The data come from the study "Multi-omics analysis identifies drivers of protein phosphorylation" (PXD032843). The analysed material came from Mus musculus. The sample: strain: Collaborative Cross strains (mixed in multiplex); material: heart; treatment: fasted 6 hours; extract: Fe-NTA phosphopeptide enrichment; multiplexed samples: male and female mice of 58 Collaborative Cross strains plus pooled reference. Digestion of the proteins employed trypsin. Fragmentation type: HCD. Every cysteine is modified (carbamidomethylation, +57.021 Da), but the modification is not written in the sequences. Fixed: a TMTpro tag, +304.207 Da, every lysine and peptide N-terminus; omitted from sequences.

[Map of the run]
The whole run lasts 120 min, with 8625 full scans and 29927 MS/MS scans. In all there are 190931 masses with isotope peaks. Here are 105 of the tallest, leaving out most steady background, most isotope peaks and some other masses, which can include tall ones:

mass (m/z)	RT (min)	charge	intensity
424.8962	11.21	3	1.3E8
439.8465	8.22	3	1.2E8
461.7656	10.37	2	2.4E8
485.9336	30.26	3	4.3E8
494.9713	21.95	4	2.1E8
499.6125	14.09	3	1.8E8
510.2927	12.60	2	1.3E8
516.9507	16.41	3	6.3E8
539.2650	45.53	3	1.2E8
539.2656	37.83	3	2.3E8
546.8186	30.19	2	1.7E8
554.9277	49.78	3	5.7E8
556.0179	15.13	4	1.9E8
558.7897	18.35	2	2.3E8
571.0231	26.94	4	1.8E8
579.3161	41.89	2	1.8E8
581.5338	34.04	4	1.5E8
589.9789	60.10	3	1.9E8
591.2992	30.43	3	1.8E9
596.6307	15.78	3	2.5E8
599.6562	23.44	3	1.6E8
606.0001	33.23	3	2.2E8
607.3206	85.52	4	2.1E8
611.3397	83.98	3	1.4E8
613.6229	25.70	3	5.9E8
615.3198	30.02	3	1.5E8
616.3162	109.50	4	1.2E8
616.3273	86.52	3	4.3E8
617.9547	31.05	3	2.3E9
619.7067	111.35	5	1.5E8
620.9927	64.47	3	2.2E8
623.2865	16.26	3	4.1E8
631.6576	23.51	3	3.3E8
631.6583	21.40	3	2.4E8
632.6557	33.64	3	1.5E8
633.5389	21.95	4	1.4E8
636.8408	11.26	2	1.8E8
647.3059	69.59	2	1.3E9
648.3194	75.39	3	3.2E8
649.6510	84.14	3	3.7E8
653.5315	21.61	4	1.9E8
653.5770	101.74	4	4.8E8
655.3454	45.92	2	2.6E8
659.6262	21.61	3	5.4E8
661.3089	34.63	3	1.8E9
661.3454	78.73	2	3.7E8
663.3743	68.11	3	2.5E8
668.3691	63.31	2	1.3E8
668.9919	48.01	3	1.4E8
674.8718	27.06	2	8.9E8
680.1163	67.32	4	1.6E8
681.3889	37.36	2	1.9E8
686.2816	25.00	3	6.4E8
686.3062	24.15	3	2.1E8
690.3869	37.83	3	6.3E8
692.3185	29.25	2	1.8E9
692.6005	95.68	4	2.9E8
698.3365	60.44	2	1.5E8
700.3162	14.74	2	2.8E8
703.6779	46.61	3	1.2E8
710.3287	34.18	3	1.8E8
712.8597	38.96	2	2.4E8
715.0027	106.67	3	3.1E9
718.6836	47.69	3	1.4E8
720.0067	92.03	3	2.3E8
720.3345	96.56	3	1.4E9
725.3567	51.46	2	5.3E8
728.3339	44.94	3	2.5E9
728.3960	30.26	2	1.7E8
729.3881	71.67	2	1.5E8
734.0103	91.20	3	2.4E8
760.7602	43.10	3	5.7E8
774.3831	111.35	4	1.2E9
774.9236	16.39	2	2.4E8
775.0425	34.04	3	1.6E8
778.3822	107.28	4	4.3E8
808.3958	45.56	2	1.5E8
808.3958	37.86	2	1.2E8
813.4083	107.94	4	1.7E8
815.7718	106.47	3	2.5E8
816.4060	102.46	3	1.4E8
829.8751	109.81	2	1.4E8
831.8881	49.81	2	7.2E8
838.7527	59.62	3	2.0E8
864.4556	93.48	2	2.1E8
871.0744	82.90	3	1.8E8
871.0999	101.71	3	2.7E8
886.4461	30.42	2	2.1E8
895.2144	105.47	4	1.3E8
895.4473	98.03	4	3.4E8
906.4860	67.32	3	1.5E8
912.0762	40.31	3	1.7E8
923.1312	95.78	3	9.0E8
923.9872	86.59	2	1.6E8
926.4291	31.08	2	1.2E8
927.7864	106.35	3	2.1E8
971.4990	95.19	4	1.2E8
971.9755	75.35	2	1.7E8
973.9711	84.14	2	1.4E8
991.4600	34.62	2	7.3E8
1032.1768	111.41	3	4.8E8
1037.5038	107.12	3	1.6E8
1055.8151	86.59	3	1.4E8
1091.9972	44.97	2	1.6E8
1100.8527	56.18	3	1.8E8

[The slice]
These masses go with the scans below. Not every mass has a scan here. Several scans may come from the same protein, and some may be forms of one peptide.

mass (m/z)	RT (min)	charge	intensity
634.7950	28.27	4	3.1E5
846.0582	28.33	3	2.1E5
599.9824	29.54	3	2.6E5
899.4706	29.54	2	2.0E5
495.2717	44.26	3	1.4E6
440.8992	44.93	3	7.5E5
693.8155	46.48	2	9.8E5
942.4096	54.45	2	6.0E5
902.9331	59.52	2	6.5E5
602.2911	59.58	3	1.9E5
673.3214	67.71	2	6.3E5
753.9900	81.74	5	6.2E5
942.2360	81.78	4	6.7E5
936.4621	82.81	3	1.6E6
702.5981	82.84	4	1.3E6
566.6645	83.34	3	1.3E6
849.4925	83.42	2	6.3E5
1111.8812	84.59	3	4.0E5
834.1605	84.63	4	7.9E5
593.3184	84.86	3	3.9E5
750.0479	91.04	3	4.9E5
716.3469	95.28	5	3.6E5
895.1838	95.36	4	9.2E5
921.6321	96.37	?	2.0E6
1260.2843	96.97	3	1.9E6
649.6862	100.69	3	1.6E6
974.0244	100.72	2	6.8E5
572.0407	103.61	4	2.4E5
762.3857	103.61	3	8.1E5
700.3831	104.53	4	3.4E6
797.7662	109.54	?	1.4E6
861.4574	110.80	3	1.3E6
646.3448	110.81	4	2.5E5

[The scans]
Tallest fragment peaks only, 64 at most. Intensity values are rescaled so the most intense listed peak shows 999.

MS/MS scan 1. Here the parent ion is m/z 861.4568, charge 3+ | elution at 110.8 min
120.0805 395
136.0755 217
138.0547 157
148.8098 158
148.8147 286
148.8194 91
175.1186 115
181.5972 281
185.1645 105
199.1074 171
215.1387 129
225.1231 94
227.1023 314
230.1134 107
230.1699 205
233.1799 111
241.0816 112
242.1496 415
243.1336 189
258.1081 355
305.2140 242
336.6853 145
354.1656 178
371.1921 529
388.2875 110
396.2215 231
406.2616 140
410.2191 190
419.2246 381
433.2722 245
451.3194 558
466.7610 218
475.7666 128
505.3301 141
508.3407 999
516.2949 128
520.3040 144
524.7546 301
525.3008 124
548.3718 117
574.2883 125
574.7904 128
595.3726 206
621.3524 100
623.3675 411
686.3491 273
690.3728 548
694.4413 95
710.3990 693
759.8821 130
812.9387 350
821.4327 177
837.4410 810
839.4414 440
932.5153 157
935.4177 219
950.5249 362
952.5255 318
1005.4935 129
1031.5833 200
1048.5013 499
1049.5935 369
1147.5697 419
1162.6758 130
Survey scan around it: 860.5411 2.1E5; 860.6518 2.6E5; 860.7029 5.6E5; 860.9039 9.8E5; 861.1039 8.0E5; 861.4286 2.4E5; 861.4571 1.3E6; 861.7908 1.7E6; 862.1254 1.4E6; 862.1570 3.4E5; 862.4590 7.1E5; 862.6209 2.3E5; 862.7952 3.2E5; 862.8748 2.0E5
Interpreted peaks: y1 +K 451.3194, y2 +G 508.3407, y3 +D 623.3675, y4 +S 710.3990, y5 +E 839.4414, y6 +L 952.5255, b1 +Q 433.2722, b2 +S 520.3040, b3 +T 621.3524, b5 +S[+79.9663]F 935.4177, b6 +L 1048.5013, b7 +V 1147.5697, y5-H2O 821.4327, y14-H3PO4²⁺ 932.5153, b4-H3PO4 690.3728, b5-H3PO4 837.4410, b6-H3PO4 950.5249, b7-H3PO4 1049.5935, b8-H3PO4 1162.6758, EI-CO internal 215.1387, EI-H2O internal 225.1231, QE-CO internal 230.1134, LQ internal 242.1496, EI internal 243.1336, QE internal 258.1081, LQE internal 371.1921, Imm-F 120.0805, tag ion 305.2140
Proposed peptides:
- QSTS[+79.9663]FLVLQEILESDGK (high)
- QST[+79.9663]SFLVLQEILESDGK (very low)
From: PDZ and LIM domain protein 1 (Pdlim1, O70400)

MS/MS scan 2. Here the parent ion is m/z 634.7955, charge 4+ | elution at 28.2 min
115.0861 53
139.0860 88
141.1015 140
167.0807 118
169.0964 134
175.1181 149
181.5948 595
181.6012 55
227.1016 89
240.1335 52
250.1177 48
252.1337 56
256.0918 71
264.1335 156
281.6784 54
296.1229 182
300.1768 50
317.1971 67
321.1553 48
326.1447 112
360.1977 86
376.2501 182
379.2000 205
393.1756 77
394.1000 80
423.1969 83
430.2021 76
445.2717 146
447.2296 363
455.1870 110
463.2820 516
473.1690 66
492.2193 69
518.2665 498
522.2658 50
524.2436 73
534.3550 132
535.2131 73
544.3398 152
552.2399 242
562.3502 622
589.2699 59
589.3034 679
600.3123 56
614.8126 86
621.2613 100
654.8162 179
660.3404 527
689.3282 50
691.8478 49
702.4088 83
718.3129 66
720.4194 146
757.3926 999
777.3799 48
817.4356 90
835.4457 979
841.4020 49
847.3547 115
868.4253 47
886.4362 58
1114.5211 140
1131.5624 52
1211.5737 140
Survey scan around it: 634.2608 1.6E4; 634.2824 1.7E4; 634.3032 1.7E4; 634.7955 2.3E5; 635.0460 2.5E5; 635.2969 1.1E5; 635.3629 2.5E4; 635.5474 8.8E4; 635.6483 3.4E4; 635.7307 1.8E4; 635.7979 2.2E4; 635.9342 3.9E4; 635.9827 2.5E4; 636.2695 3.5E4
Interpreted peaks: y1 +R 175.1181, y3 +GQ 360.1977, y4 +S 447.2296, y5 +A 518.2665, y6 +A 589.3034, y7 +A 660.3404, y8 +P 757.3926, y8²⁺ 379.2000, y9 +E 886.4362, y12 +GGN 1114.5211, y13 +P 1211.5737, y14²⁺ +P 654.8162, b1 +A 376.2501, b2 +S 463.2820, b3 +V 562.3502, b5 +AS 720.4194, b6 +D 835.4457, y4-NH3 430.2021, y9-H2O 868.4253, y15-H3PO4²⁺ 689.3282, b2-H2O 445.2717, b3-H2O 544.3398, b5-H2O 702.4088, b6-H2O 817.4356, a3 534.3550, PA-CO internal 141.1015, PA internal 169.0964, PE internal 227.1016, PAA internal 240.1335, PPG internal 252.1337, PGGN internal 326.1447, PES[+79.9663] internal 394.1000, PPGGN internal 423.1969, PGGNE internal 455.1870, PPGGNE internal 552.2399
Proposed peptides:
- ASVASDPES[+79.9663]PPGGNEPAAASGQR (very high)
From: mRNA cap guanine-N(7) methyltransferase (Rnmt, Q9D0L8)

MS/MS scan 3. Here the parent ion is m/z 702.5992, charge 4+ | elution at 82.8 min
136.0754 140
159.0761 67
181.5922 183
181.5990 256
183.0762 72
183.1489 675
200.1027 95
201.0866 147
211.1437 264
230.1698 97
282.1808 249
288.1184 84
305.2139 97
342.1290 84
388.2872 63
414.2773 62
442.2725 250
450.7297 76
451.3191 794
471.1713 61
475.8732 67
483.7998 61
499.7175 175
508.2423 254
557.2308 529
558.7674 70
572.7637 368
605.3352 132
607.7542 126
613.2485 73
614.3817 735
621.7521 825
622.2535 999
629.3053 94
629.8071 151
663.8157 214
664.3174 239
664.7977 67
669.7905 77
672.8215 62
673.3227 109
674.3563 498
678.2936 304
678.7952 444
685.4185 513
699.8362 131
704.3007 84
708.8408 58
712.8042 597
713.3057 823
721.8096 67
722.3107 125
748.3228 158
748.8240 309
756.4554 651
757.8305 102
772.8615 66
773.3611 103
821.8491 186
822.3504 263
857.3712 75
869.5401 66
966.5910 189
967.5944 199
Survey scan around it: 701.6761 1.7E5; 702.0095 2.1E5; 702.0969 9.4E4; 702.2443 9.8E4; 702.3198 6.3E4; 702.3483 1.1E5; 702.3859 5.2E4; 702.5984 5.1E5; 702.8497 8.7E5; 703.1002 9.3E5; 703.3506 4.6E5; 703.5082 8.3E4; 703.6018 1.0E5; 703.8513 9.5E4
Interpreted peaks: y1 +K 451.3191, y2 +Y 614.3817, y3 +A 685.4185, y4 +A 756.4554, y5 +I 869.5401, y6 +P 966.5910, y6²⁺ 483.7998, b1 +H 442.2725, b2 +Y 605.3352, b5²⁺ +S[+79.9663]PE 499.7175, b6²⁺ +D 557.2308, b7²⁺ +E 621.7521, b8²⁺ +L 678.2936, b9²⁺ +S 721.8096, b11²⁺ +AE 821.8491, b12²⁺ +A 857.3712, b3-H3PO4 674.3563, b5-H3PO4²⁺ 450.7297, b6-H3PO4²⁺ 508.2423, b7-H3PO4²⁺ 572.7637, b8-H3PO4²⁺ 629.3053, b9-H3PO4²⁺ 672.8215, b9-H2O²⁺ 712.8042, b10-H2O²⁺ 748.3228, b11-H3PO4²⁺ 772.8615, a1 414.2773, SA internal 159.0761, AE-H2O internal 183.0762, PI-CO internal 183.1489, AQ internal 200.1027, AE internal 201.0866, PI internal 211.1437, PIA internal 282.1808, SAE internal 288.1184, PED internal 342.1290, PEDE internal 471.1713, Imm-Y 136.0754, tag ion 305.2139, b7²⁺ isotope 622.2535, b8²⁺ isotope 678.7952, b9-H2O²⁺ isotope 713.3057, b11-H3PO4²⁺ isotope 773.3611, b11²⁺ isotope 822.3504, y6 isotope 967.5944
Proposed peptides:
- HYS[+79.9663]PEDELSAEAQPIAAYK (very high)
From: AP2 associated kinase 1 (Aak1, A0A571BEI2)

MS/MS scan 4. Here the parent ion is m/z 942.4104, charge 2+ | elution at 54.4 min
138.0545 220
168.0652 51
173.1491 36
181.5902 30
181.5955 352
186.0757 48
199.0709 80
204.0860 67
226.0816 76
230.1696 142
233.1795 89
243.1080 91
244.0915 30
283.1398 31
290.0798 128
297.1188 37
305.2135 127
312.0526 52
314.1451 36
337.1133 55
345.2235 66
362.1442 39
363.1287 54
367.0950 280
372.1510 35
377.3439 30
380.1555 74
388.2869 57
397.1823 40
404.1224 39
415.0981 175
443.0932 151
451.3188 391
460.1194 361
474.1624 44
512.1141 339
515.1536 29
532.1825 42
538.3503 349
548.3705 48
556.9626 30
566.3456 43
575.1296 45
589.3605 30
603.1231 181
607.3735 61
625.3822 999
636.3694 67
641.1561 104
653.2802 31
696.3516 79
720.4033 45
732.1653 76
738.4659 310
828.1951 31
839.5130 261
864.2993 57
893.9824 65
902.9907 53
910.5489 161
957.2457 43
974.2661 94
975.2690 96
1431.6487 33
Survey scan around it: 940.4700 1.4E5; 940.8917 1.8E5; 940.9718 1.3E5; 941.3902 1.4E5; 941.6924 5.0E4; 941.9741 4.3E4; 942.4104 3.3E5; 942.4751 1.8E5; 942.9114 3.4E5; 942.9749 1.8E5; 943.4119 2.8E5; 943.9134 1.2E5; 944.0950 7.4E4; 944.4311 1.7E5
Interpreted peaks: none
Proposed peptides: not identified

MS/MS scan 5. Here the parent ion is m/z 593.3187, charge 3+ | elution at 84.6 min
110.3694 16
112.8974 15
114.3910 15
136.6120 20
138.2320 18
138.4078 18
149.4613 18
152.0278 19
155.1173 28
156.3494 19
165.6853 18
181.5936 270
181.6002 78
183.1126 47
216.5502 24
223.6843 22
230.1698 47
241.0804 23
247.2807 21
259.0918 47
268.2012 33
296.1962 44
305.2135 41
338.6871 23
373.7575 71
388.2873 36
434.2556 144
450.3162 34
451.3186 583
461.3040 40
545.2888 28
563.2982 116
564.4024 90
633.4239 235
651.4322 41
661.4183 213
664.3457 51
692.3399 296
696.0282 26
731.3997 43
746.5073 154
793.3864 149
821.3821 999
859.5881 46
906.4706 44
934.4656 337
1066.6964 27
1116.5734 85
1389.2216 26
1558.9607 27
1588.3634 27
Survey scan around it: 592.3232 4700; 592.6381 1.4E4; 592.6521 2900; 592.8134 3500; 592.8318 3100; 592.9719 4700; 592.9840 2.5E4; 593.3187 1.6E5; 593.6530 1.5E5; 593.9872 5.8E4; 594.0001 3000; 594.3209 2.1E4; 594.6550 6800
Interpreted peaks: y1 +K 451.3186, y2 +L 564.4024, y3 +S[+79.9663] 731.3997, b1 +E 434.2556, b2 +E 563.2982, b3 +E 692.3399, b4 +E 821.3821, b5 +L 934.4656, y3-H3PO4 633.4239, y4-H3PO4 746.5073, y4-H3PO4²⁺ 373.7575, y5-H3PO4 859.5881, b2-H2O 545.2888, b7-H3PO4 1116.5734, a3 664.3457, a4 793.3864, a5 906.4706, EE-H2O internal 241.0804, EE internal 259.0918, tag ion 305.2135
Proposed peptides:
- EEEELIS[+79.9663]LK (very high)
From: Troponin T, cardiac muscle (Tnnt2, P50752)

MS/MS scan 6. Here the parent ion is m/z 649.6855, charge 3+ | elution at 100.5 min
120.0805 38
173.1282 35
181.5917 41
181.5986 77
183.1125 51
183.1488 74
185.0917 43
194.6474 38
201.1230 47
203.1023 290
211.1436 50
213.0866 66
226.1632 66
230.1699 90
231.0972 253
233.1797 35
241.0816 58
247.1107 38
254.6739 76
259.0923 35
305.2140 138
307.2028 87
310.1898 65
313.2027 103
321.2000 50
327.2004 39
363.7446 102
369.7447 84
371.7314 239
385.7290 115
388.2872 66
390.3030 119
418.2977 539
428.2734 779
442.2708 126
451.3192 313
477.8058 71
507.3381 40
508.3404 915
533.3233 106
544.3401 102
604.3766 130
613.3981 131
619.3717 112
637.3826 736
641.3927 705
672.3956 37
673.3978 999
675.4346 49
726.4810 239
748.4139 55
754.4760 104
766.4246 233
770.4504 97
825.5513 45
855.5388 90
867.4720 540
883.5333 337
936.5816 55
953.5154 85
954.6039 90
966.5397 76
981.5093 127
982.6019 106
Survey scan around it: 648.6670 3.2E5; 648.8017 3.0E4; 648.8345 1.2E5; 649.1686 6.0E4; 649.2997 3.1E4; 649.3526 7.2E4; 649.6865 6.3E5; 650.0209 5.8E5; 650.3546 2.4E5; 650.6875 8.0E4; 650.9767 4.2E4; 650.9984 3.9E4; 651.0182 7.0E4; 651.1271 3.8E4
Interpreted peaks: y1 +K 451.3192, y1²⁺ 226.1632, y2 +G 508.3404, y2²⁺ 254.6739, y3 +E 637.3826, y4 +E 766.4246, y5 +T 867.4720, y6 +V 966.5397, b1 +I 418.2977, b2 +W 604.3766, b5 +S[+79.9663]PL 981.5093, y3-H2O 619.3717, y3-H2O²⁺ 310.1898, y4-H2O 748.4139, b3-H3PO4 673.3978, b4-H3PO4 770.4504, b5-H3PO4 883.5333, b6-H3PO4 982.6019, a1 390.3030, a5 953.5154, VT-CO internal 173.1282, VT-H2O internal 183.1125, PL-CO internal 183.1488, VT internal 201.1230, TE-CO internal 203.1023, PL internal 211.1436, TE-H2O internal 213.0866, TE internal 231.0972, EE-H2O internal 241.0816, EE internal 259.0923, tag ion 305.2140
Proposed peptides:
- IWS[+79.9663]PLVTEEGK (very high)
From: PDZ and LIM domain protein 1 (Pdlim1, O70400)

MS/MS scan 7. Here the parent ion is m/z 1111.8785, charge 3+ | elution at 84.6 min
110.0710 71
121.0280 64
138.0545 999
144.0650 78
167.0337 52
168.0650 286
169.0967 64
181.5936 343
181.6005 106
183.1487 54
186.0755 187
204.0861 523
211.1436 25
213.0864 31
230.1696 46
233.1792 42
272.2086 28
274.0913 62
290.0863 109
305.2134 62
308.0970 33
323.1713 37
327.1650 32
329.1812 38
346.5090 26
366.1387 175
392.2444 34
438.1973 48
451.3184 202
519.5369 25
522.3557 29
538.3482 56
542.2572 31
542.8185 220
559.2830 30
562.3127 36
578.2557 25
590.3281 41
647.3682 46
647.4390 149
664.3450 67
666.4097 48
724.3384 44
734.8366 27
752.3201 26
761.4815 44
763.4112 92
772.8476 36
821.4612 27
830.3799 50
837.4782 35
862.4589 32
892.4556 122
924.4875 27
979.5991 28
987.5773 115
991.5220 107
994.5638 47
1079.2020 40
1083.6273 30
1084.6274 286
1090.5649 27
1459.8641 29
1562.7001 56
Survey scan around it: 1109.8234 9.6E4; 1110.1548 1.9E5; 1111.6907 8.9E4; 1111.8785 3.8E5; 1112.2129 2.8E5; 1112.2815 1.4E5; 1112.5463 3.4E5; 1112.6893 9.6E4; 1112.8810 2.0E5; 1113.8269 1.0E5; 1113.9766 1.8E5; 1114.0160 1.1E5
Interpreted peaks: y1 +K 451.3184, y3 +PV 647.4390, y4 +N 761.4815, y6 +PE 987.5773, y7 +P 1084.6274, y7²⁺ 542.8185, y12²⁺ 837.4782, b3 +TEE 664.3450, b4 +V 763.4112, b5 +E 892.4556, b6 +V 991.5220, b11-H3PO4 1562.7001, PPEN internal 438.1973, PILEH internal 590.3281, Imm-H 110.0710, tag ion 305.2134
Proposed peptides:
- TEEVEVES[+79.9663]EEDPILEHPPENPVK (high)
From: Protein IMPACT (Impact, O55091)

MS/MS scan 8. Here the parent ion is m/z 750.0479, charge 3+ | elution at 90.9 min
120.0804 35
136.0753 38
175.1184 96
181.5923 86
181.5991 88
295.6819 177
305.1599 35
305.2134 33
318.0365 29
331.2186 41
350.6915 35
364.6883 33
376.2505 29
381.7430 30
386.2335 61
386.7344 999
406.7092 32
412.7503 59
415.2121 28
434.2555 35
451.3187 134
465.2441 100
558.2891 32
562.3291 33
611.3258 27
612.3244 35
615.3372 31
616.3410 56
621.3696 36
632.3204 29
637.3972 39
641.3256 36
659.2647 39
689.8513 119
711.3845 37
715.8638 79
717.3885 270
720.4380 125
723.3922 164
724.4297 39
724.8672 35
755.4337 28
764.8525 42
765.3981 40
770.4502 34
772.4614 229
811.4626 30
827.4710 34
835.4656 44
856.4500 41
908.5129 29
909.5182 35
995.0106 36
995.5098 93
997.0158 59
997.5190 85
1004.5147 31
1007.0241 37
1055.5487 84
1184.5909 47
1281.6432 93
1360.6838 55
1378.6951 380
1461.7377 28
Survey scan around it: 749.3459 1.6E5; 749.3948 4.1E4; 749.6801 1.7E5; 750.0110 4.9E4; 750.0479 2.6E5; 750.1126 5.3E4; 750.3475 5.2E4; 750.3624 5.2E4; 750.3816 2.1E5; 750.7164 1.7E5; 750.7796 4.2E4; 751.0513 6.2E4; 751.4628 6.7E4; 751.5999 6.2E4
Interpreted peaks: y1 +R 175.1184, y5 621.3696, y6 +V 720.4380, y7 +D 835.4656, y9 +GY 1055.5487, y10 +E 1184.5909, y11 +P 1281.6432, y11²⁺ 641.3256, y12 +P 1378.6951, y12²⁺ 689.8513, b1 +E 434.2555, b2²⁺ +R 295.6819, b10²⁺ 764.8525, y2-NH3 305.1599, y11-H2O²⁺ 632.3204, y12-H2O 1360.6838, y13-H3PO4 1461.7377, b4-H3PO4 772.4614, b4-H3PO4²⁺ 386.7344, b10-H3PO4²⁺ 715.8638, b11-H3PO4²⁺ 765.3981, p-H3PO4³⁺ 717.3885, PPEGYD internal 659.2647, Imm-F 120.0804, Imm-Y 136.0753, tag ion 305.2134
Proposed peptides:
- ERVT[+79.9663]PPEGYDVVTVFR (very high)
From: PDZ and LIM domain protein 1 (Pdlim1, O70400)

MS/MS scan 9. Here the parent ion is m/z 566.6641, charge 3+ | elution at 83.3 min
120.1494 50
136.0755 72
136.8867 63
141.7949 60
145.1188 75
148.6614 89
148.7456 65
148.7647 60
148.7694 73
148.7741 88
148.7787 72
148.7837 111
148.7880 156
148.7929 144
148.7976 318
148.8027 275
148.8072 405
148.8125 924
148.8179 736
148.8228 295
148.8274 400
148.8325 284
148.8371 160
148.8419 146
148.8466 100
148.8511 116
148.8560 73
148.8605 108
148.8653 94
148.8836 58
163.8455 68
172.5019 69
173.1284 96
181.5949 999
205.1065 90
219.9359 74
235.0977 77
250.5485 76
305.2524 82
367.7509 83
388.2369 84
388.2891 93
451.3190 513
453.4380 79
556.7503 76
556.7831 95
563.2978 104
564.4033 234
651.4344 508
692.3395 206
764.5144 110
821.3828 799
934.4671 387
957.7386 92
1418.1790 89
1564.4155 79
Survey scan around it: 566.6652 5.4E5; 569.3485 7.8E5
Relative to scan 5, this peptide measures about 79.96 Da lighter. Shared peaks include scan 5's b2, b3, b4, b5, y1 and y2. Shifted by that mass: scan 5's y3 to 651.4344.
Interpreted peaks: y1 +K 451.3190, y2 +L 564.4033, y3 +S 651.4344, y4 +I 764.5144, b2 +EE 563.2978, b3 +E 692.3395, b4 +E 821.3828, b5 +L 934.4671
Proposed peptides:
- EEEELISLK (very high)
From: Troponin T, cardiac muscle (Tnnt2, P50752)

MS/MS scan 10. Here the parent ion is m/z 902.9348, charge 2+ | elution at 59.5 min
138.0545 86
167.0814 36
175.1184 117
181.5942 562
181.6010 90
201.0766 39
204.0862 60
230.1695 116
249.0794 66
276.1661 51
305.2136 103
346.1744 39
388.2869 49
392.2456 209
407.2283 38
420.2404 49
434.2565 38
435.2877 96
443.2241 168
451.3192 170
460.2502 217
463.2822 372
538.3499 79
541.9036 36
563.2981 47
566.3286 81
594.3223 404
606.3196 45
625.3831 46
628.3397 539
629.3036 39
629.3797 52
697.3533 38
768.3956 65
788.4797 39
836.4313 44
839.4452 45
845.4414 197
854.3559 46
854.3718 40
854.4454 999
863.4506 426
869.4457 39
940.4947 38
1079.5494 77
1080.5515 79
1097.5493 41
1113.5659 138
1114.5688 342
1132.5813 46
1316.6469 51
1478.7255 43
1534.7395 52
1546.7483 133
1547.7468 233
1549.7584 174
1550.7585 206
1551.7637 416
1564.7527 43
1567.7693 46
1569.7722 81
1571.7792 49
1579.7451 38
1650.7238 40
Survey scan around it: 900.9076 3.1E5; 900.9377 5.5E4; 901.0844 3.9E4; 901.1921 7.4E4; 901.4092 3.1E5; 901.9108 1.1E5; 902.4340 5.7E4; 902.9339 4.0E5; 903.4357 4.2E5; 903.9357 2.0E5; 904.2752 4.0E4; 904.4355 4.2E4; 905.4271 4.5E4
Interpreted peaks: y1 +R 175.1184, y2 +T 276.1661, y4 +PS 460.2502, y6 +PA 628.3397, b1 +S 392.2456, b2 +A 463.2822, b3 +M 594.3223, y3-NH3 346.1744, y4-NH3 443.2241, y8-H3PO4 768.3956, y9-H3PO4 869.4457, y11-H3PO4 1113.5659, b8-H3PO4 1079.5494, a2 435.2877, a3 566.3286, tag ion 305.2136, b8-H3PO4 isotope 1080.5515
Proposed peptides:
- SAMPFTAS[+79.9663]PAPSTR (high)
From: PDZ and LIM domain protein 1 (Pdlim1, O70400)

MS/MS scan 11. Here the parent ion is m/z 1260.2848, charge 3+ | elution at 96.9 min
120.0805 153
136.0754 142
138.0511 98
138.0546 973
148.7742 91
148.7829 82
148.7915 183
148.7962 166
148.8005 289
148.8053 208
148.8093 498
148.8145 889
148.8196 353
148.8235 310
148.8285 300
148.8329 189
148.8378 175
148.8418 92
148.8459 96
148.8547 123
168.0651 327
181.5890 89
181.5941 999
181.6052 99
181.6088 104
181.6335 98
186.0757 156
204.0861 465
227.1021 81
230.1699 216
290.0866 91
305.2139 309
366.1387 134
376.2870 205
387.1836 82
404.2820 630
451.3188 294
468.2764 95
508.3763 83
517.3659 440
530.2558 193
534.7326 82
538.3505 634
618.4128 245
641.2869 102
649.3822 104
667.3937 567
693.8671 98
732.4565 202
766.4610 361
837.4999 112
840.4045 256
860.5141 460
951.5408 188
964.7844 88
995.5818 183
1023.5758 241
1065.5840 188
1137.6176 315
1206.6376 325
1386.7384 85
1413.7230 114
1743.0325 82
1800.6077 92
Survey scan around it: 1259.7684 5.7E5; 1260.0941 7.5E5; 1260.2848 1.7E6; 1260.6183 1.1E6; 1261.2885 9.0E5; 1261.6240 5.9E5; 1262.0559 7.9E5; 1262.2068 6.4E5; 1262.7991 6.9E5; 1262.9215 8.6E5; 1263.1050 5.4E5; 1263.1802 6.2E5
Interpreted peaks: y1 +K 451.3188, y2 +S 538.3505, y3 +E 667.3937, y4 +V 766.4610, y5 +A 837.4999, y6 +N 951.5408, y7 +N 1065.5840, y10 +SNF 1413.7230, b1 +V 404.2820, b2 +I 517.3659, b3 +T 618.4128, b4 +N 732.4565, b5 +Q 860.5141, b6 +Y 1023.5758, b7 +N 1137.6176, y3-H2O 649.3822, b8-H3PO4 1206.6376, a1 376.2870, a6 995.5818, AVES internal 387.1836, Imm-F 120.0805, Imm-Y 136.0754, tag ion 305.2139
Proposed peptides:
- VITNQYNS[+79.9663]PTGLYSSENISNFNNAVESK (high)
From: PDZ and LIM domain protein 1 (Pdlim1, O70400)

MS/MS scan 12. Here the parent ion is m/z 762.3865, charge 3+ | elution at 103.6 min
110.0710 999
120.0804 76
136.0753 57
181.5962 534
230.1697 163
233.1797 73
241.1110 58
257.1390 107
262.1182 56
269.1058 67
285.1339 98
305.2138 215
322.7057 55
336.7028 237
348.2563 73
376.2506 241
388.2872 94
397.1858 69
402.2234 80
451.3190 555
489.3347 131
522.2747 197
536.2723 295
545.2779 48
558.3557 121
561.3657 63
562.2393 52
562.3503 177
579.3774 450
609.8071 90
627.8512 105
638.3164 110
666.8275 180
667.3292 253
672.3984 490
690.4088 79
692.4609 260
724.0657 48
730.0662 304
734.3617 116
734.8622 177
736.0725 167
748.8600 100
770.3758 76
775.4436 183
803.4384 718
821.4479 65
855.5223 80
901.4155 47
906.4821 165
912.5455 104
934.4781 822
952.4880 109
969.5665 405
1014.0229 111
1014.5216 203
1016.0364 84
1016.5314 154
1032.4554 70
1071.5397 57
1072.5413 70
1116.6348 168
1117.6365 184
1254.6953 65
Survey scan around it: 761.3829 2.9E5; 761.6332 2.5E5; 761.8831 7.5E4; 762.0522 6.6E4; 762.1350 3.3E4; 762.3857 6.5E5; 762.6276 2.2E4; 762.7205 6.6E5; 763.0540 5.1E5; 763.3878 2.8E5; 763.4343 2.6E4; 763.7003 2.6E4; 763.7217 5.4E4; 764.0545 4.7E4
Interpreted peaks: y1 +K 451.3190, y2 +Q 579.3774, y3 +I 692.4609, y4 +Y 855.5223, y5 +G 912.5455, y6 +G 969.5665, y7 +F 1116.6348, b1 +A 376.2506, b2 +L 489.3347, b4 +S[+79.9663]N 770.3758, b5 +M 901.4155, b6 +M 1032.4554, y2-H2O 561.3657, y2-NH3 562.3503, b3-H3PO4 558.3557, b3-H2O 638.3164, b4-H3PO4 672.3984, b5-H3PO4 803.4384, b6-H3PO4 934.4781, b7-H3PO4 1071.5397, b7-H3PO4²⁺ 536.2723, b8-H3PO4²⁺ 609.8071, b10-H3PO4²⁺ 666.8275, a1 348.2563, MH-CO internal 241.1110, HF-CO internal 257.1390, FGG internal 262.1182, MH internal 269.1058, HF internal 285.1339, Imm-H 110.0710, Imm-F 120.0804, Imm-Y 136.0753, tag ion 305.2138, b10-H3PO4²⁺ isotope 667.3292, b7-H3PO4 isotope 1072.5413, y7 isotope 1117.6365
Proposed peptides:
- ALS[+79.9663]NMMHFGGYIQK (very high)
From: Troponin T, cardiac muscle (Tnnt2, P50752)

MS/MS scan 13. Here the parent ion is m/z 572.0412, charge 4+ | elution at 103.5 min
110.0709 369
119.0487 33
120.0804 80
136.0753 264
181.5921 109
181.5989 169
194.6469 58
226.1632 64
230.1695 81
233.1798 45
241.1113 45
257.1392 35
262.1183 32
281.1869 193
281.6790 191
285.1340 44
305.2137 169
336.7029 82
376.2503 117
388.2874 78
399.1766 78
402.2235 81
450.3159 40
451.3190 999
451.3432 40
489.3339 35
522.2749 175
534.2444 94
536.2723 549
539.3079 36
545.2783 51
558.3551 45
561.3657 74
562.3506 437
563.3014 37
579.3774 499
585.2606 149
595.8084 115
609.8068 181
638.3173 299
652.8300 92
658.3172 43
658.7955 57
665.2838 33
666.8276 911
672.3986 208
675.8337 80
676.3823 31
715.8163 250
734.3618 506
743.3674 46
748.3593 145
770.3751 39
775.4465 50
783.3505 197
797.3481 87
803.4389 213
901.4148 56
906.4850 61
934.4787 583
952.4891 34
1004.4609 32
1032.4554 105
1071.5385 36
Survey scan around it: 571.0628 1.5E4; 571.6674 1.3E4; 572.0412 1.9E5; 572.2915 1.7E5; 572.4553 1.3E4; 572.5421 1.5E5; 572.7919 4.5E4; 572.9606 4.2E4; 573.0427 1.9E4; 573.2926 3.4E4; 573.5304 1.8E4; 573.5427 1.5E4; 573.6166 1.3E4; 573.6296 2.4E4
Same neutral mass as scan 12, in a different charge state and at about the same time. The peaks in common include that scan's b1, b2, b4, b5, b6, y1 and y2.
Interpreted peaks: y1 +K 451.3190, y1²⁺ 226.1632, y2 +Q 579.3774, b1 +A 376.2503, b2 +L 489.3339, b4 +S[+79.9663]N 770.3751, b5 +M 901.4148, b6 +M 1032.4554, b7²⁺ +H 585.2606, b8²⁺ +F 658.7955, b10²⁺ +GG 715.8163, b11²⁺ +Y 797.3481, y2-H2O 561.3657, y2-NH3 562.3506, y2-NH3²⁺ 281.6790, b3-H3PO4 558.3551, b3-H2O 638.3173, b4-H3PO4 672.3986, b5-H3PO4 803.4389, b6-H3PO4 934.4787, b7-H3PO4 1071.5385, b7-H3PO4²⁺ 536.2723, b8-H3PO4²⁺ 609.8068, b10-H3PO4²⁺ 666.8276, b11-H3PO4²⁺ 748.3593, a6 1004.4609, HF-CO internal 257.1392, FGG internal 262.1183, HF internal 285.1340, HFGG internal 399.1766, Imm-H 110.0709, Imm-F 120.0804, Imm-Y 136.0753, tag ion 305.2137
Proposed peptides:
- ALS[+79.9663]NMMHFGGYIQK (very high)
From: Troponin T, cardiac muscle (Tnnt2, P50752)

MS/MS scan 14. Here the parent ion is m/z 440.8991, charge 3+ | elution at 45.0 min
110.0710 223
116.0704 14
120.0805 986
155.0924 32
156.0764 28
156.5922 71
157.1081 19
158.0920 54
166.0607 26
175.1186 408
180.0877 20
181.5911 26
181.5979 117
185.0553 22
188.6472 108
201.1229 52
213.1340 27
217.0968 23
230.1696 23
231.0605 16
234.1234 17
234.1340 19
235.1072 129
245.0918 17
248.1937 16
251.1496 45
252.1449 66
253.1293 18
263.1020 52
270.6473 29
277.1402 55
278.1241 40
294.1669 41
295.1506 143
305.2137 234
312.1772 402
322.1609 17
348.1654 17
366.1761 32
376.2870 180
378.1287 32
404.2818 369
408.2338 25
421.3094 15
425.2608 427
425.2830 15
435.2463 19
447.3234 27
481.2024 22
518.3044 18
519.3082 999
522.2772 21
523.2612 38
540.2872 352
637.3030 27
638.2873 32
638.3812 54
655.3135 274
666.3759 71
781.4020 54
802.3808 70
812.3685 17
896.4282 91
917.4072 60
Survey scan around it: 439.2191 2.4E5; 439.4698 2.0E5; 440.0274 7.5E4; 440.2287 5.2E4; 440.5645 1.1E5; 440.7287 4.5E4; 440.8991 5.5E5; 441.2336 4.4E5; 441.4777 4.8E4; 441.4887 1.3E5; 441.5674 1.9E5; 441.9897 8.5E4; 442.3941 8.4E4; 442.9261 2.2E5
Interpreted peaks: y1 +R 175.1186, y2 +H 312.1772, y2²⁺ 156.5922, y3 +I 425.2608, y3²⁺ 213.1340, y4 +D 540.2872, y4²⁺ 270.6473, y5 +D 655.3135, y6 +F 802.3808, y7 +D 917.4072, b1 +V 404.2818, b2 +D 519.3082, b3 +F 666.3759, b4 +D 781.4020, b5 +D 896.4282, y1-H2O 157.1081, y1-NH3 158.0920, y2-H2O 294.1669, y2-NH3 295.1506, y3-NH3 408.2338, y4-H2O 522.2772, y4-NH3 523.2612, y5-H2O 637.3030, y5-NH3 638.2873, a1 376.2870, a3 638.3812, DD internal 231.0605, DF-CO internal 235.1072, IH internal 251.1496, DF internal 263.1020, DIH internal 366.1761, DFD internal 378.1287, DDIH internal 481.2024, Imm-H 110.0710, Imm-F 120.0805, tag ion 305.2137
Proposed peptides:
- VDFDDIHR (very high)
From: Troponin T, cardiac muscle (Tnnt2, P50752) (or a close relative)

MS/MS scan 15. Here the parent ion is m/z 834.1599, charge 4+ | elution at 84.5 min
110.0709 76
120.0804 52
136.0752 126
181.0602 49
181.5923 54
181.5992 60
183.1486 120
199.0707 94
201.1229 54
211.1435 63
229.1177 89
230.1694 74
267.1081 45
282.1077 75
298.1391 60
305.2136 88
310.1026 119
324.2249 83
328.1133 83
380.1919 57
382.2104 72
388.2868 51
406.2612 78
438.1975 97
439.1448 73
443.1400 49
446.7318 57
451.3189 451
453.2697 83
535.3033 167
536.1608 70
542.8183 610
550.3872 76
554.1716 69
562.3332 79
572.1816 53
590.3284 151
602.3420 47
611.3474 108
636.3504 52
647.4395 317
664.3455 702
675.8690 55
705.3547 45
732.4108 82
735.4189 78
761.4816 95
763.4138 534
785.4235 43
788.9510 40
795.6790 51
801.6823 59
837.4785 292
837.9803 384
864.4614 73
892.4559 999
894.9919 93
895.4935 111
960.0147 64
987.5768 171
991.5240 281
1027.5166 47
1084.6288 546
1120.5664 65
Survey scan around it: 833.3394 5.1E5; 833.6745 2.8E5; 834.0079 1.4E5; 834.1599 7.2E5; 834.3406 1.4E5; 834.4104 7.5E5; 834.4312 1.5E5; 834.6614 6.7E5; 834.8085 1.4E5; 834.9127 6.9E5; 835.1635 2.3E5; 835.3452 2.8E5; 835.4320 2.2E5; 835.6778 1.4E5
The same neutral mass as scan 7, at another charge and at about the same time. The peaks in common include that scan's b6, y1, y3, y4, y6, y7, y7²⁺ and y12²⁺.
Interpreted peaks: y1 +K 451.3189, y2 +V 550.3872, y3 +P 647.4395, y3²⁺ 324.2249, y4 +N 761.4816, y6 +PE 987.5768, y7 +P 1084.6288, y7²⁺ 542.8183, y8²⁺ +H 611.3474, y9²⁺ +E 675.8690, y10²⁺ +L 732.4108, y11²⁺ +I 788.9510, y12²⁺ +P 837.4785, y13²⁺ +D 894.9919, b1 +T 406.2612, b2 +E 535.3033, b3 +E 664.3455, b4 +V 763.4138, b5 +E 892.4559, b6 +V 991.5240, b7 +E 1120.5664, y8-H2O²⁺ 602.3420, a3 636.3504, a4 735.4189, a5 864.4614, PI-CO internal 183.1486, EV-CO internal 201.1229, PI internal 211.1435, EV internal 229.1177, EH internal 267.1081, LEH internal 380.1919, PPEN internal 438.1975, PILE internal 453.2697, PILEH internal 590.3284, Imm-H 110.0709, tag ion 305.2136, y12²⁺ isotope 837.9803, y13²⁺ isotope 895.4935
Proposed peptides:
- TEEVEVES[+79.9663]EEDPILEHPPENPVK (very high)
From: Protein IMPACT (Impact, O55091)

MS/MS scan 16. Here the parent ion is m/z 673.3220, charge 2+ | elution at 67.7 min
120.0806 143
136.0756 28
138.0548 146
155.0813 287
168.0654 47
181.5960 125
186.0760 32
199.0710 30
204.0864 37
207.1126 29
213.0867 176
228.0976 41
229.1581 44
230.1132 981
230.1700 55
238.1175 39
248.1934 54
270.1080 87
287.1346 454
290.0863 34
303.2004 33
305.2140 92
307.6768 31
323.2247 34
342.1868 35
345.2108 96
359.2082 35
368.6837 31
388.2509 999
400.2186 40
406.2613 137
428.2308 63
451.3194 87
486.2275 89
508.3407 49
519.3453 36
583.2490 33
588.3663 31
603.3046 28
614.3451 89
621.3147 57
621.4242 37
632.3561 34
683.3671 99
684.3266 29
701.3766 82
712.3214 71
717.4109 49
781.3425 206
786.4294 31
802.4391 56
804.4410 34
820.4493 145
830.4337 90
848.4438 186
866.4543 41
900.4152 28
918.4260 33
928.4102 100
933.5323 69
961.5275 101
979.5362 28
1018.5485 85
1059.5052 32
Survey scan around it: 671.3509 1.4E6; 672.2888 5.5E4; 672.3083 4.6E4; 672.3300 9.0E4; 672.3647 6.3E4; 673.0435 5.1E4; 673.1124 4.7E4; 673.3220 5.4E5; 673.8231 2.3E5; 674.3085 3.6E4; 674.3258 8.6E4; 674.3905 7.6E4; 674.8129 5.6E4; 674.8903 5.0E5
Interpreted peaks: y2 +PN 230.1132, y3 +G 287.1346, y4 +L 400.2186, b1 +T[+79.9663] 486.2275, b3 +PE 712.3214, b6 +SFL 1059.5052, y2-NH3 213.0867, y3-NH3 270.1080, b3-H3PO4 614.3451, b4-H3PO4 701.3766, b4-H2O 781.3425, b5-H3PO4 848.4438, b5-H2O 928.4102, b6-H3PO4 961.5275, b7-H3PO4 1018.5485, a3 684.3266, GP internal 155.0813, Imm-F 120.0806, tag ion 305.2140
Proposed peptides:
- T[+79.9663]PESFLGPN (very high)
From: Epsin-1 (Epn1, Q80VP1) (or a close relative)

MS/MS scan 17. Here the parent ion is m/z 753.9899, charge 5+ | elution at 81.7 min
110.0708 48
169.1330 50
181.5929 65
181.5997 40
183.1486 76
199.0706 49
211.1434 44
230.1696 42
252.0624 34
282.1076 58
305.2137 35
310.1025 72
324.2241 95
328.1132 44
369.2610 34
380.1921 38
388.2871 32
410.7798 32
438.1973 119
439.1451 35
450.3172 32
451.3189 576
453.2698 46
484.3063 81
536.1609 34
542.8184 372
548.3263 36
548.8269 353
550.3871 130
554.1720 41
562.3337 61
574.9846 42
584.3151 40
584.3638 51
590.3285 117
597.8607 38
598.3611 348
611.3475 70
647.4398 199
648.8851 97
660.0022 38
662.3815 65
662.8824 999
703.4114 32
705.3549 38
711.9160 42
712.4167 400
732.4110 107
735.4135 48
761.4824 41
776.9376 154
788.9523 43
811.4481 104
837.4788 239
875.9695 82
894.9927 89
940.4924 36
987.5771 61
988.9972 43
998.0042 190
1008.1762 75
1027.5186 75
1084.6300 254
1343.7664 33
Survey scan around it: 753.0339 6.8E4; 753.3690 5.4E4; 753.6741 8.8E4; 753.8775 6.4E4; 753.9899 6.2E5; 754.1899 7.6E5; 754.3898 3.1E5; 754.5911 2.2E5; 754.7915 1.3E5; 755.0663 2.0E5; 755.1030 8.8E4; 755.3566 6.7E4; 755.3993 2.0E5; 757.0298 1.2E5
Against scan 7, the neutral mass is about 432.30 Da heavier. The peaks in common include that scan's y1, y3, y4, y6, y7, y7²⁺ and y12²⁺.
Interpreted peaks: y1 +K 451.3189, y2 +V 550.3871, y3 +P 647.4398, y3²⁺ 324.2241, y4 +N 761.4824, y6 +PE 987.5771, y7 +P 1084.6300, y7²⁺ 542.8184, y8²⁺ +H 611.3475, y10²⁺ +LE 732.4110, y11²⁺ +I 788.9523, y12²⁺ +P 837.4788, y13²⁺ +D 894.9927, b1²⁺ +K 369.2610, b3²⁺ +TE 484.3063, b4²⁺ +E 548.8269, b5²⁺ +V 598.3611, b6²⁺ +E 662.8824, b7²⁺ +V 712.4167, b8²⁺ +E 776.9376, b2-H2O²⁺ 410.7798, b7-H2O²⁺ 703.4114, b9-H3PO4²⁺ 811.4481, b10-H3PO4²⁺ 875.9695, b11-H3PO4²⁺ 940.4924, b12-H3PO4²⁺ 998.0042, PI-CO internal 183.1486, PI internal 211.1434, LEH internal 380.1921, PPEN internal 438.1973, PILE internal 453.2698, PILEH internal 590.3285, Imm-H 110.0708, tag ion 305.2137
Proposed peptides:
- KTEEVEVES[+79.9663]EEDPILEHPPENPVK (very high)
From: Protein IMPACT (Impact, O55091)

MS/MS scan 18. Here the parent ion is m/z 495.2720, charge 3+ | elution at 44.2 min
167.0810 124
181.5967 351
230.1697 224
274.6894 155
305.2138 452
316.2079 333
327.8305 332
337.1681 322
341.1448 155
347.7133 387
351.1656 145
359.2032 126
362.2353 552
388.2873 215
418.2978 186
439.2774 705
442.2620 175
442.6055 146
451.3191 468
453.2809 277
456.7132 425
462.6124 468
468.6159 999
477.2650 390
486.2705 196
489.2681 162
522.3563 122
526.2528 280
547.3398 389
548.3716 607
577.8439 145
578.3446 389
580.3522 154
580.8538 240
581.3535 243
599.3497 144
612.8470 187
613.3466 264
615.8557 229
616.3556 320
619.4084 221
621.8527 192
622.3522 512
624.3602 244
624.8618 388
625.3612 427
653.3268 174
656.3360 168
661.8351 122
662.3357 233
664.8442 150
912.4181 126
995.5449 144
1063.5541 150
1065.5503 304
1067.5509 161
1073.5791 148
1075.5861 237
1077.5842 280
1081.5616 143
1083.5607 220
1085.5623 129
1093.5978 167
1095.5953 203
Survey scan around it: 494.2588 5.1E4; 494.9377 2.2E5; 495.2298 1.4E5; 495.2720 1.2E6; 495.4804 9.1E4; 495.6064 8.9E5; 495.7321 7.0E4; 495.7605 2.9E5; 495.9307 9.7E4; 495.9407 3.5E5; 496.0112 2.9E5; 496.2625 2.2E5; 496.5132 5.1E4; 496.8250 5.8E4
Interpreted peaks: none
Proposed peptides: not identified

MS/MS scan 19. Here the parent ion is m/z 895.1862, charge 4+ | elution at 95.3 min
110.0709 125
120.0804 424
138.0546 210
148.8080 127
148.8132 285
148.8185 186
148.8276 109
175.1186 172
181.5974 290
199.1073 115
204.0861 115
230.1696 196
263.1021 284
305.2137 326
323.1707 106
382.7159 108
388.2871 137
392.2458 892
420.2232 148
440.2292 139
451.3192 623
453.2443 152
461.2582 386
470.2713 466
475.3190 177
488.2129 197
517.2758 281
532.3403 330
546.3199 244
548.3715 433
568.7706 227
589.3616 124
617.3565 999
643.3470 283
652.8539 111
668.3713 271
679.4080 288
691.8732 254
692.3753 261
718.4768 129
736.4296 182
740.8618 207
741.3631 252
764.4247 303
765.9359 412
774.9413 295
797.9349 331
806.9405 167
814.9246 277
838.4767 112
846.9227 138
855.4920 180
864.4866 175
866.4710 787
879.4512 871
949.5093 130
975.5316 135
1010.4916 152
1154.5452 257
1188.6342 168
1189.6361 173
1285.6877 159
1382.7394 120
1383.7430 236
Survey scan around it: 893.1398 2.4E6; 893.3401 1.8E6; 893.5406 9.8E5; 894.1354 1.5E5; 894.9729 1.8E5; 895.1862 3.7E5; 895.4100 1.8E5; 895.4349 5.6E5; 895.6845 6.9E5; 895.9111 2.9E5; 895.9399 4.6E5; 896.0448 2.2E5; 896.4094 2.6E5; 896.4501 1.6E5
Interpreted peaks: y1 +R 175.1186, y4 +PPT 470.2713, y6 +PT 668.3713, y8 +PT 866.4710, y14²⁺ 740.8618, b1 +S 392.2458, b3 +PG 546.3199, b4 +A 617.3565, b5 +F 764.4247, b6 +D 879.4512, b7 +M 1010.4916, b9 +SG 1154.5452, y4-NH3 453.2443, y9-H3PO4 949.5093, y12-H3PO4 1188.6342, y13-H3PO4 1285.6877, y13-H3PO4²⁺ 643.3470, y14-H3PO4 1382.7394, y14-H3PO4²⁺ 691.8732, a4 589.3616, a5 736.4296, PT internal 199.1073, FD internal 263.1021, PGAFD internal 488.2129, Imm-F 120.0804, tag ion 305.2137, y14-H3PO4²⁺ isotope 692.3753, y14²⁺ isotope 741.3631, y12-H3PO4 isotope 1189.6361
Proposed peptides:
- SPGAFDMSGVGGSLAESVGSPPPAAT[+79.9663]PTPTPPTR (high)
From: Epsin-1 (Epn1, Q80VP1)

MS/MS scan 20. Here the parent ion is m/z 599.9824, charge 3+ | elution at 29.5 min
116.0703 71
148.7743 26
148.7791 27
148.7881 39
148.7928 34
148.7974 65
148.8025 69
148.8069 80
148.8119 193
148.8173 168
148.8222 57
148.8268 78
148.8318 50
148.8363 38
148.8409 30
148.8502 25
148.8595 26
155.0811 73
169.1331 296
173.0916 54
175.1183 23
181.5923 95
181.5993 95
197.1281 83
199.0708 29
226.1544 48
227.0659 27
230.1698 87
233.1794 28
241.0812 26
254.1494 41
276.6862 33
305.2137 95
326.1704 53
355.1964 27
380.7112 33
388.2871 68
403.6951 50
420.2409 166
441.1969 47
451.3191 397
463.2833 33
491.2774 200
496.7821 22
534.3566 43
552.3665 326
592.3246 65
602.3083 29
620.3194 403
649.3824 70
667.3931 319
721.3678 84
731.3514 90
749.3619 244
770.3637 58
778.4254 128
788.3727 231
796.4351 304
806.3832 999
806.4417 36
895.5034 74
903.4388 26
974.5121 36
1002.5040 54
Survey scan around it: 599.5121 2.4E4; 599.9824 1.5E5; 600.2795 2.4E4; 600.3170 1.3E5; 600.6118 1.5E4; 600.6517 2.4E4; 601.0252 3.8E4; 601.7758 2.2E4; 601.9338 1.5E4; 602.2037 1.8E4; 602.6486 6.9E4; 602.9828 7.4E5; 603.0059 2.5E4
Interpreted peaks: y1 +K 451.3191, y2 +T 552.3665, y2²⁺ 276.6862, y3 +D 667.3931, y4 +E 796.4351, y5 +V 895.5034, y6²⁺ +P 496.7821, b1 +D 420.2409, b2 +A 491.2774, b3 +E 620.3194, b4 +E 749.3619, b5 +G 806.3832, b6 +P 903.4388, b7 +V 1002.5040, y2-H2O 534.3566, y3-H2O 649.3824, y4-H2O 778.4254, b3-H2O 602.3083, b4-H2O 731.3514, b5-H2O 788.3727, a2 463.2833, a3 592.3246, a4 721.3678, a7 974.5121, GP internal 155.0811, PV-CO internal 169.1331, PV internal 197.1281, GPV internal 254.1494, PVE internal 326.1704, PVED internal 441.1969, tag ion 305.2137
Proposed peptides:
- DAEEGPVEDTK (very high)
From: Troponin T, cardiac muscle (Tnnt2, P50752)

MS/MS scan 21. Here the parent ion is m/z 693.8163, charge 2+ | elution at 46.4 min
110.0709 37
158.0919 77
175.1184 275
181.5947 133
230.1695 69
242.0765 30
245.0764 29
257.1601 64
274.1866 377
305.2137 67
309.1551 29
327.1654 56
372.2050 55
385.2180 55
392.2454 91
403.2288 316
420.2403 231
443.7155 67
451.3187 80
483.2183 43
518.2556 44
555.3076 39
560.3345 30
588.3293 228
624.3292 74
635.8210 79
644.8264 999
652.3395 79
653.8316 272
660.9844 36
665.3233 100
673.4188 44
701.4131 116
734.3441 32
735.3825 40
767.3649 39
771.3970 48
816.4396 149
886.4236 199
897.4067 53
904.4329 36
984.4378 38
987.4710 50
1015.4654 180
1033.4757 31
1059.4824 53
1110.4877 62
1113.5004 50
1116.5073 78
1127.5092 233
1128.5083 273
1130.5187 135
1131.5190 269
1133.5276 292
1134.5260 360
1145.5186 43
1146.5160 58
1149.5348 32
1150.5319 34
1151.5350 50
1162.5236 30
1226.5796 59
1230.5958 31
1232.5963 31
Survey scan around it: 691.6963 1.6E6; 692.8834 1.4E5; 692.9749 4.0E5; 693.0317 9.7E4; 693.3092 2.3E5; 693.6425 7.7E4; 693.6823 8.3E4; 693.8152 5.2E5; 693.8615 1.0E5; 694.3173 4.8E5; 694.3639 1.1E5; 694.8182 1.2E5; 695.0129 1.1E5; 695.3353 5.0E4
Interpreted peaks: y1 +R 175.1184, y2 +V 274.1866, y3 +E 403.2288, y4 +D 518.2556, y5 +F 665.3233, b1 +S 392.2454, b2 +Y 555.3076, y1-NH3 158.0919, y2-NH3 257.1601, y3-H2O 385.2180, y6-H3PO4 734.3441, y7-H3PO4 897.4067, b3-H3PO4 624.3292, b4-H3PO4 771.3970, b5-H3PO4 886.4236, b6-H3PO4 1015.4654, p-H3PO4²⁺ 644.8264, DE internal 245.0764, tag ion 305.2137
Proposed peptides:
- SYS[+79.9663]FDEVR (very high)
From: Nicotinamide phosphoribosyltransferase (Nampt, Q99KQ4)

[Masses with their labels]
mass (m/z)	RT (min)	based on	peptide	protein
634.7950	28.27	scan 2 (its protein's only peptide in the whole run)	ASVASDPES[+79.9663]PPGGNEPAAASGQR	Rnmt (rests on one peptide)
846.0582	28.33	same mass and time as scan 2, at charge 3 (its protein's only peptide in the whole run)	ASVASDPES[+79.9663]PPGGNEPAAASGQR	Rnmt (rests on one peptide)
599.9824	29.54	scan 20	DAEEGPVEDTK	Tnnt2
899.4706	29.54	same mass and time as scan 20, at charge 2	DAEEGPVEDTK	Tnnt2
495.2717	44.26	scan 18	unassigned	-
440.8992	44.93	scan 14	VDFDDIHR	Tnnt2 (or a close relative)
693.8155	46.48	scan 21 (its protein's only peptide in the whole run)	SYS[+79.9663]FDEVR	Nampt (rests on one peptide)
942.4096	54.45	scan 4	unassigned	-
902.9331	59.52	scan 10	SAMPFTAS[+79.9663]PAPSTR	Pdlim1
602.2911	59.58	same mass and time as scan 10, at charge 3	SAMPFTAS[+79.9663]PAPSTR	Pdlim1
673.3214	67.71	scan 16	T[+79.9663]PESFLGPN	Epn1 (or a close relative)
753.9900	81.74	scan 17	KTEEVEVES[+79.9663]EEDPILEHPPENPVK	Impact
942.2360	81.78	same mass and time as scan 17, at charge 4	KTEEVEVES[+79.9663]EEDPILEHPPENPVK	Impact
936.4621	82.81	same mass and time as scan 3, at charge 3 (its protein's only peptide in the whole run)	HYS[+79.9663]PEDELSAEAQPIAAYK	Aak1 (rests on one peptide)
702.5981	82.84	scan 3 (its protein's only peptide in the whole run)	HYS[+79.9663]PEDELSAEAQPIAAYK	Aak1 (rests on one peptide)
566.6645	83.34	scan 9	EEEELISLK	Tnnt2
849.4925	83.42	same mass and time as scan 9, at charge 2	EEEELISLK	Tnnt2
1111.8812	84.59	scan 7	TEEVEVES[+79.9663]EEDPILEHPPENPVK	Impact
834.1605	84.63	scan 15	TEEVEVES[+79.9663]EEDPILEHPPENPVK	Impact
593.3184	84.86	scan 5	EEEELIS[+79.9663]LK	Tnnt2
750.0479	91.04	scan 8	ERVT[+79.9663]PPEGYDVVTVFR	Pdlim1
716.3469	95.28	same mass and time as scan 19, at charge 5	SPGAFDMSGVGGSLAESVGSPPPAAT[+79.9663]PTPTPPTR	Epn1
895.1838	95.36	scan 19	SPGAFDMSGVGGSLAESVGSPPPAAT[+79.9663]PTPTPPTR	Epn1
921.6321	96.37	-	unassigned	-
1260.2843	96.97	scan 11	VITNQYNS[+79.9663]PTGLYSSENISNFNNAVESK	Pdlim1
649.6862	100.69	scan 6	IWS[+79.9663]PLVTEEGK	Pdlim1
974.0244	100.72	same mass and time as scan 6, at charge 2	IWS[+79.9663]PLVTEEGK	Pdlim1
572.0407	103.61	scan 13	ALS[+79.9663]NMMHFGGYIQK	Tnnt2
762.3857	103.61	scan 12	ALS[+79.9663]NMMHFGGYIQK	Tnnt2
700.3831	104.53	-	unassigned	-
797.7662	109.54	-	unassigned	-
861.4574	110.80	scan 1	QSTS[+79.9663]FLVLQEILESDGK (site uncertain)	Pdlim1
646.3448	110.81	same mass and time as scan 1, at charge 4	QSTS[+79.9663]FLVLQEILESDGK (site uncertain)	Pdlim1

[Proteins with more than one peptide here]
- Scans 1, 6, 8, 10 and 11: 5 peptides of PDZ and LIM domain protein 1 (Pdlim1, O70400). These scans cover residues 88-98, 123-164, 210-226 and 311-326 of its 327 residues.
- Scans 5, 9, 12, 13, 14 and 20: 4 peptides of Troponin T, cardiac muscle (Tnnt2, P50752). These scans cover residues 66-76, 98-105, 129-137 and 190-203 of its 301 residues. 1 of the peptides could also come from a close relative.
- Scans 7, 15 and 17: 2 peptides of Protein IMPACT (Impact, O55091). These scans cover residues 129-152 of its 318 residues.
- Scans 16 and 19: 2 peptides of Epsin-1 (Epn1, Q80VP1). These scans cover residues 434-467 and 469-477 of its 575 residues. 1 of the peptides could also come from a close relative.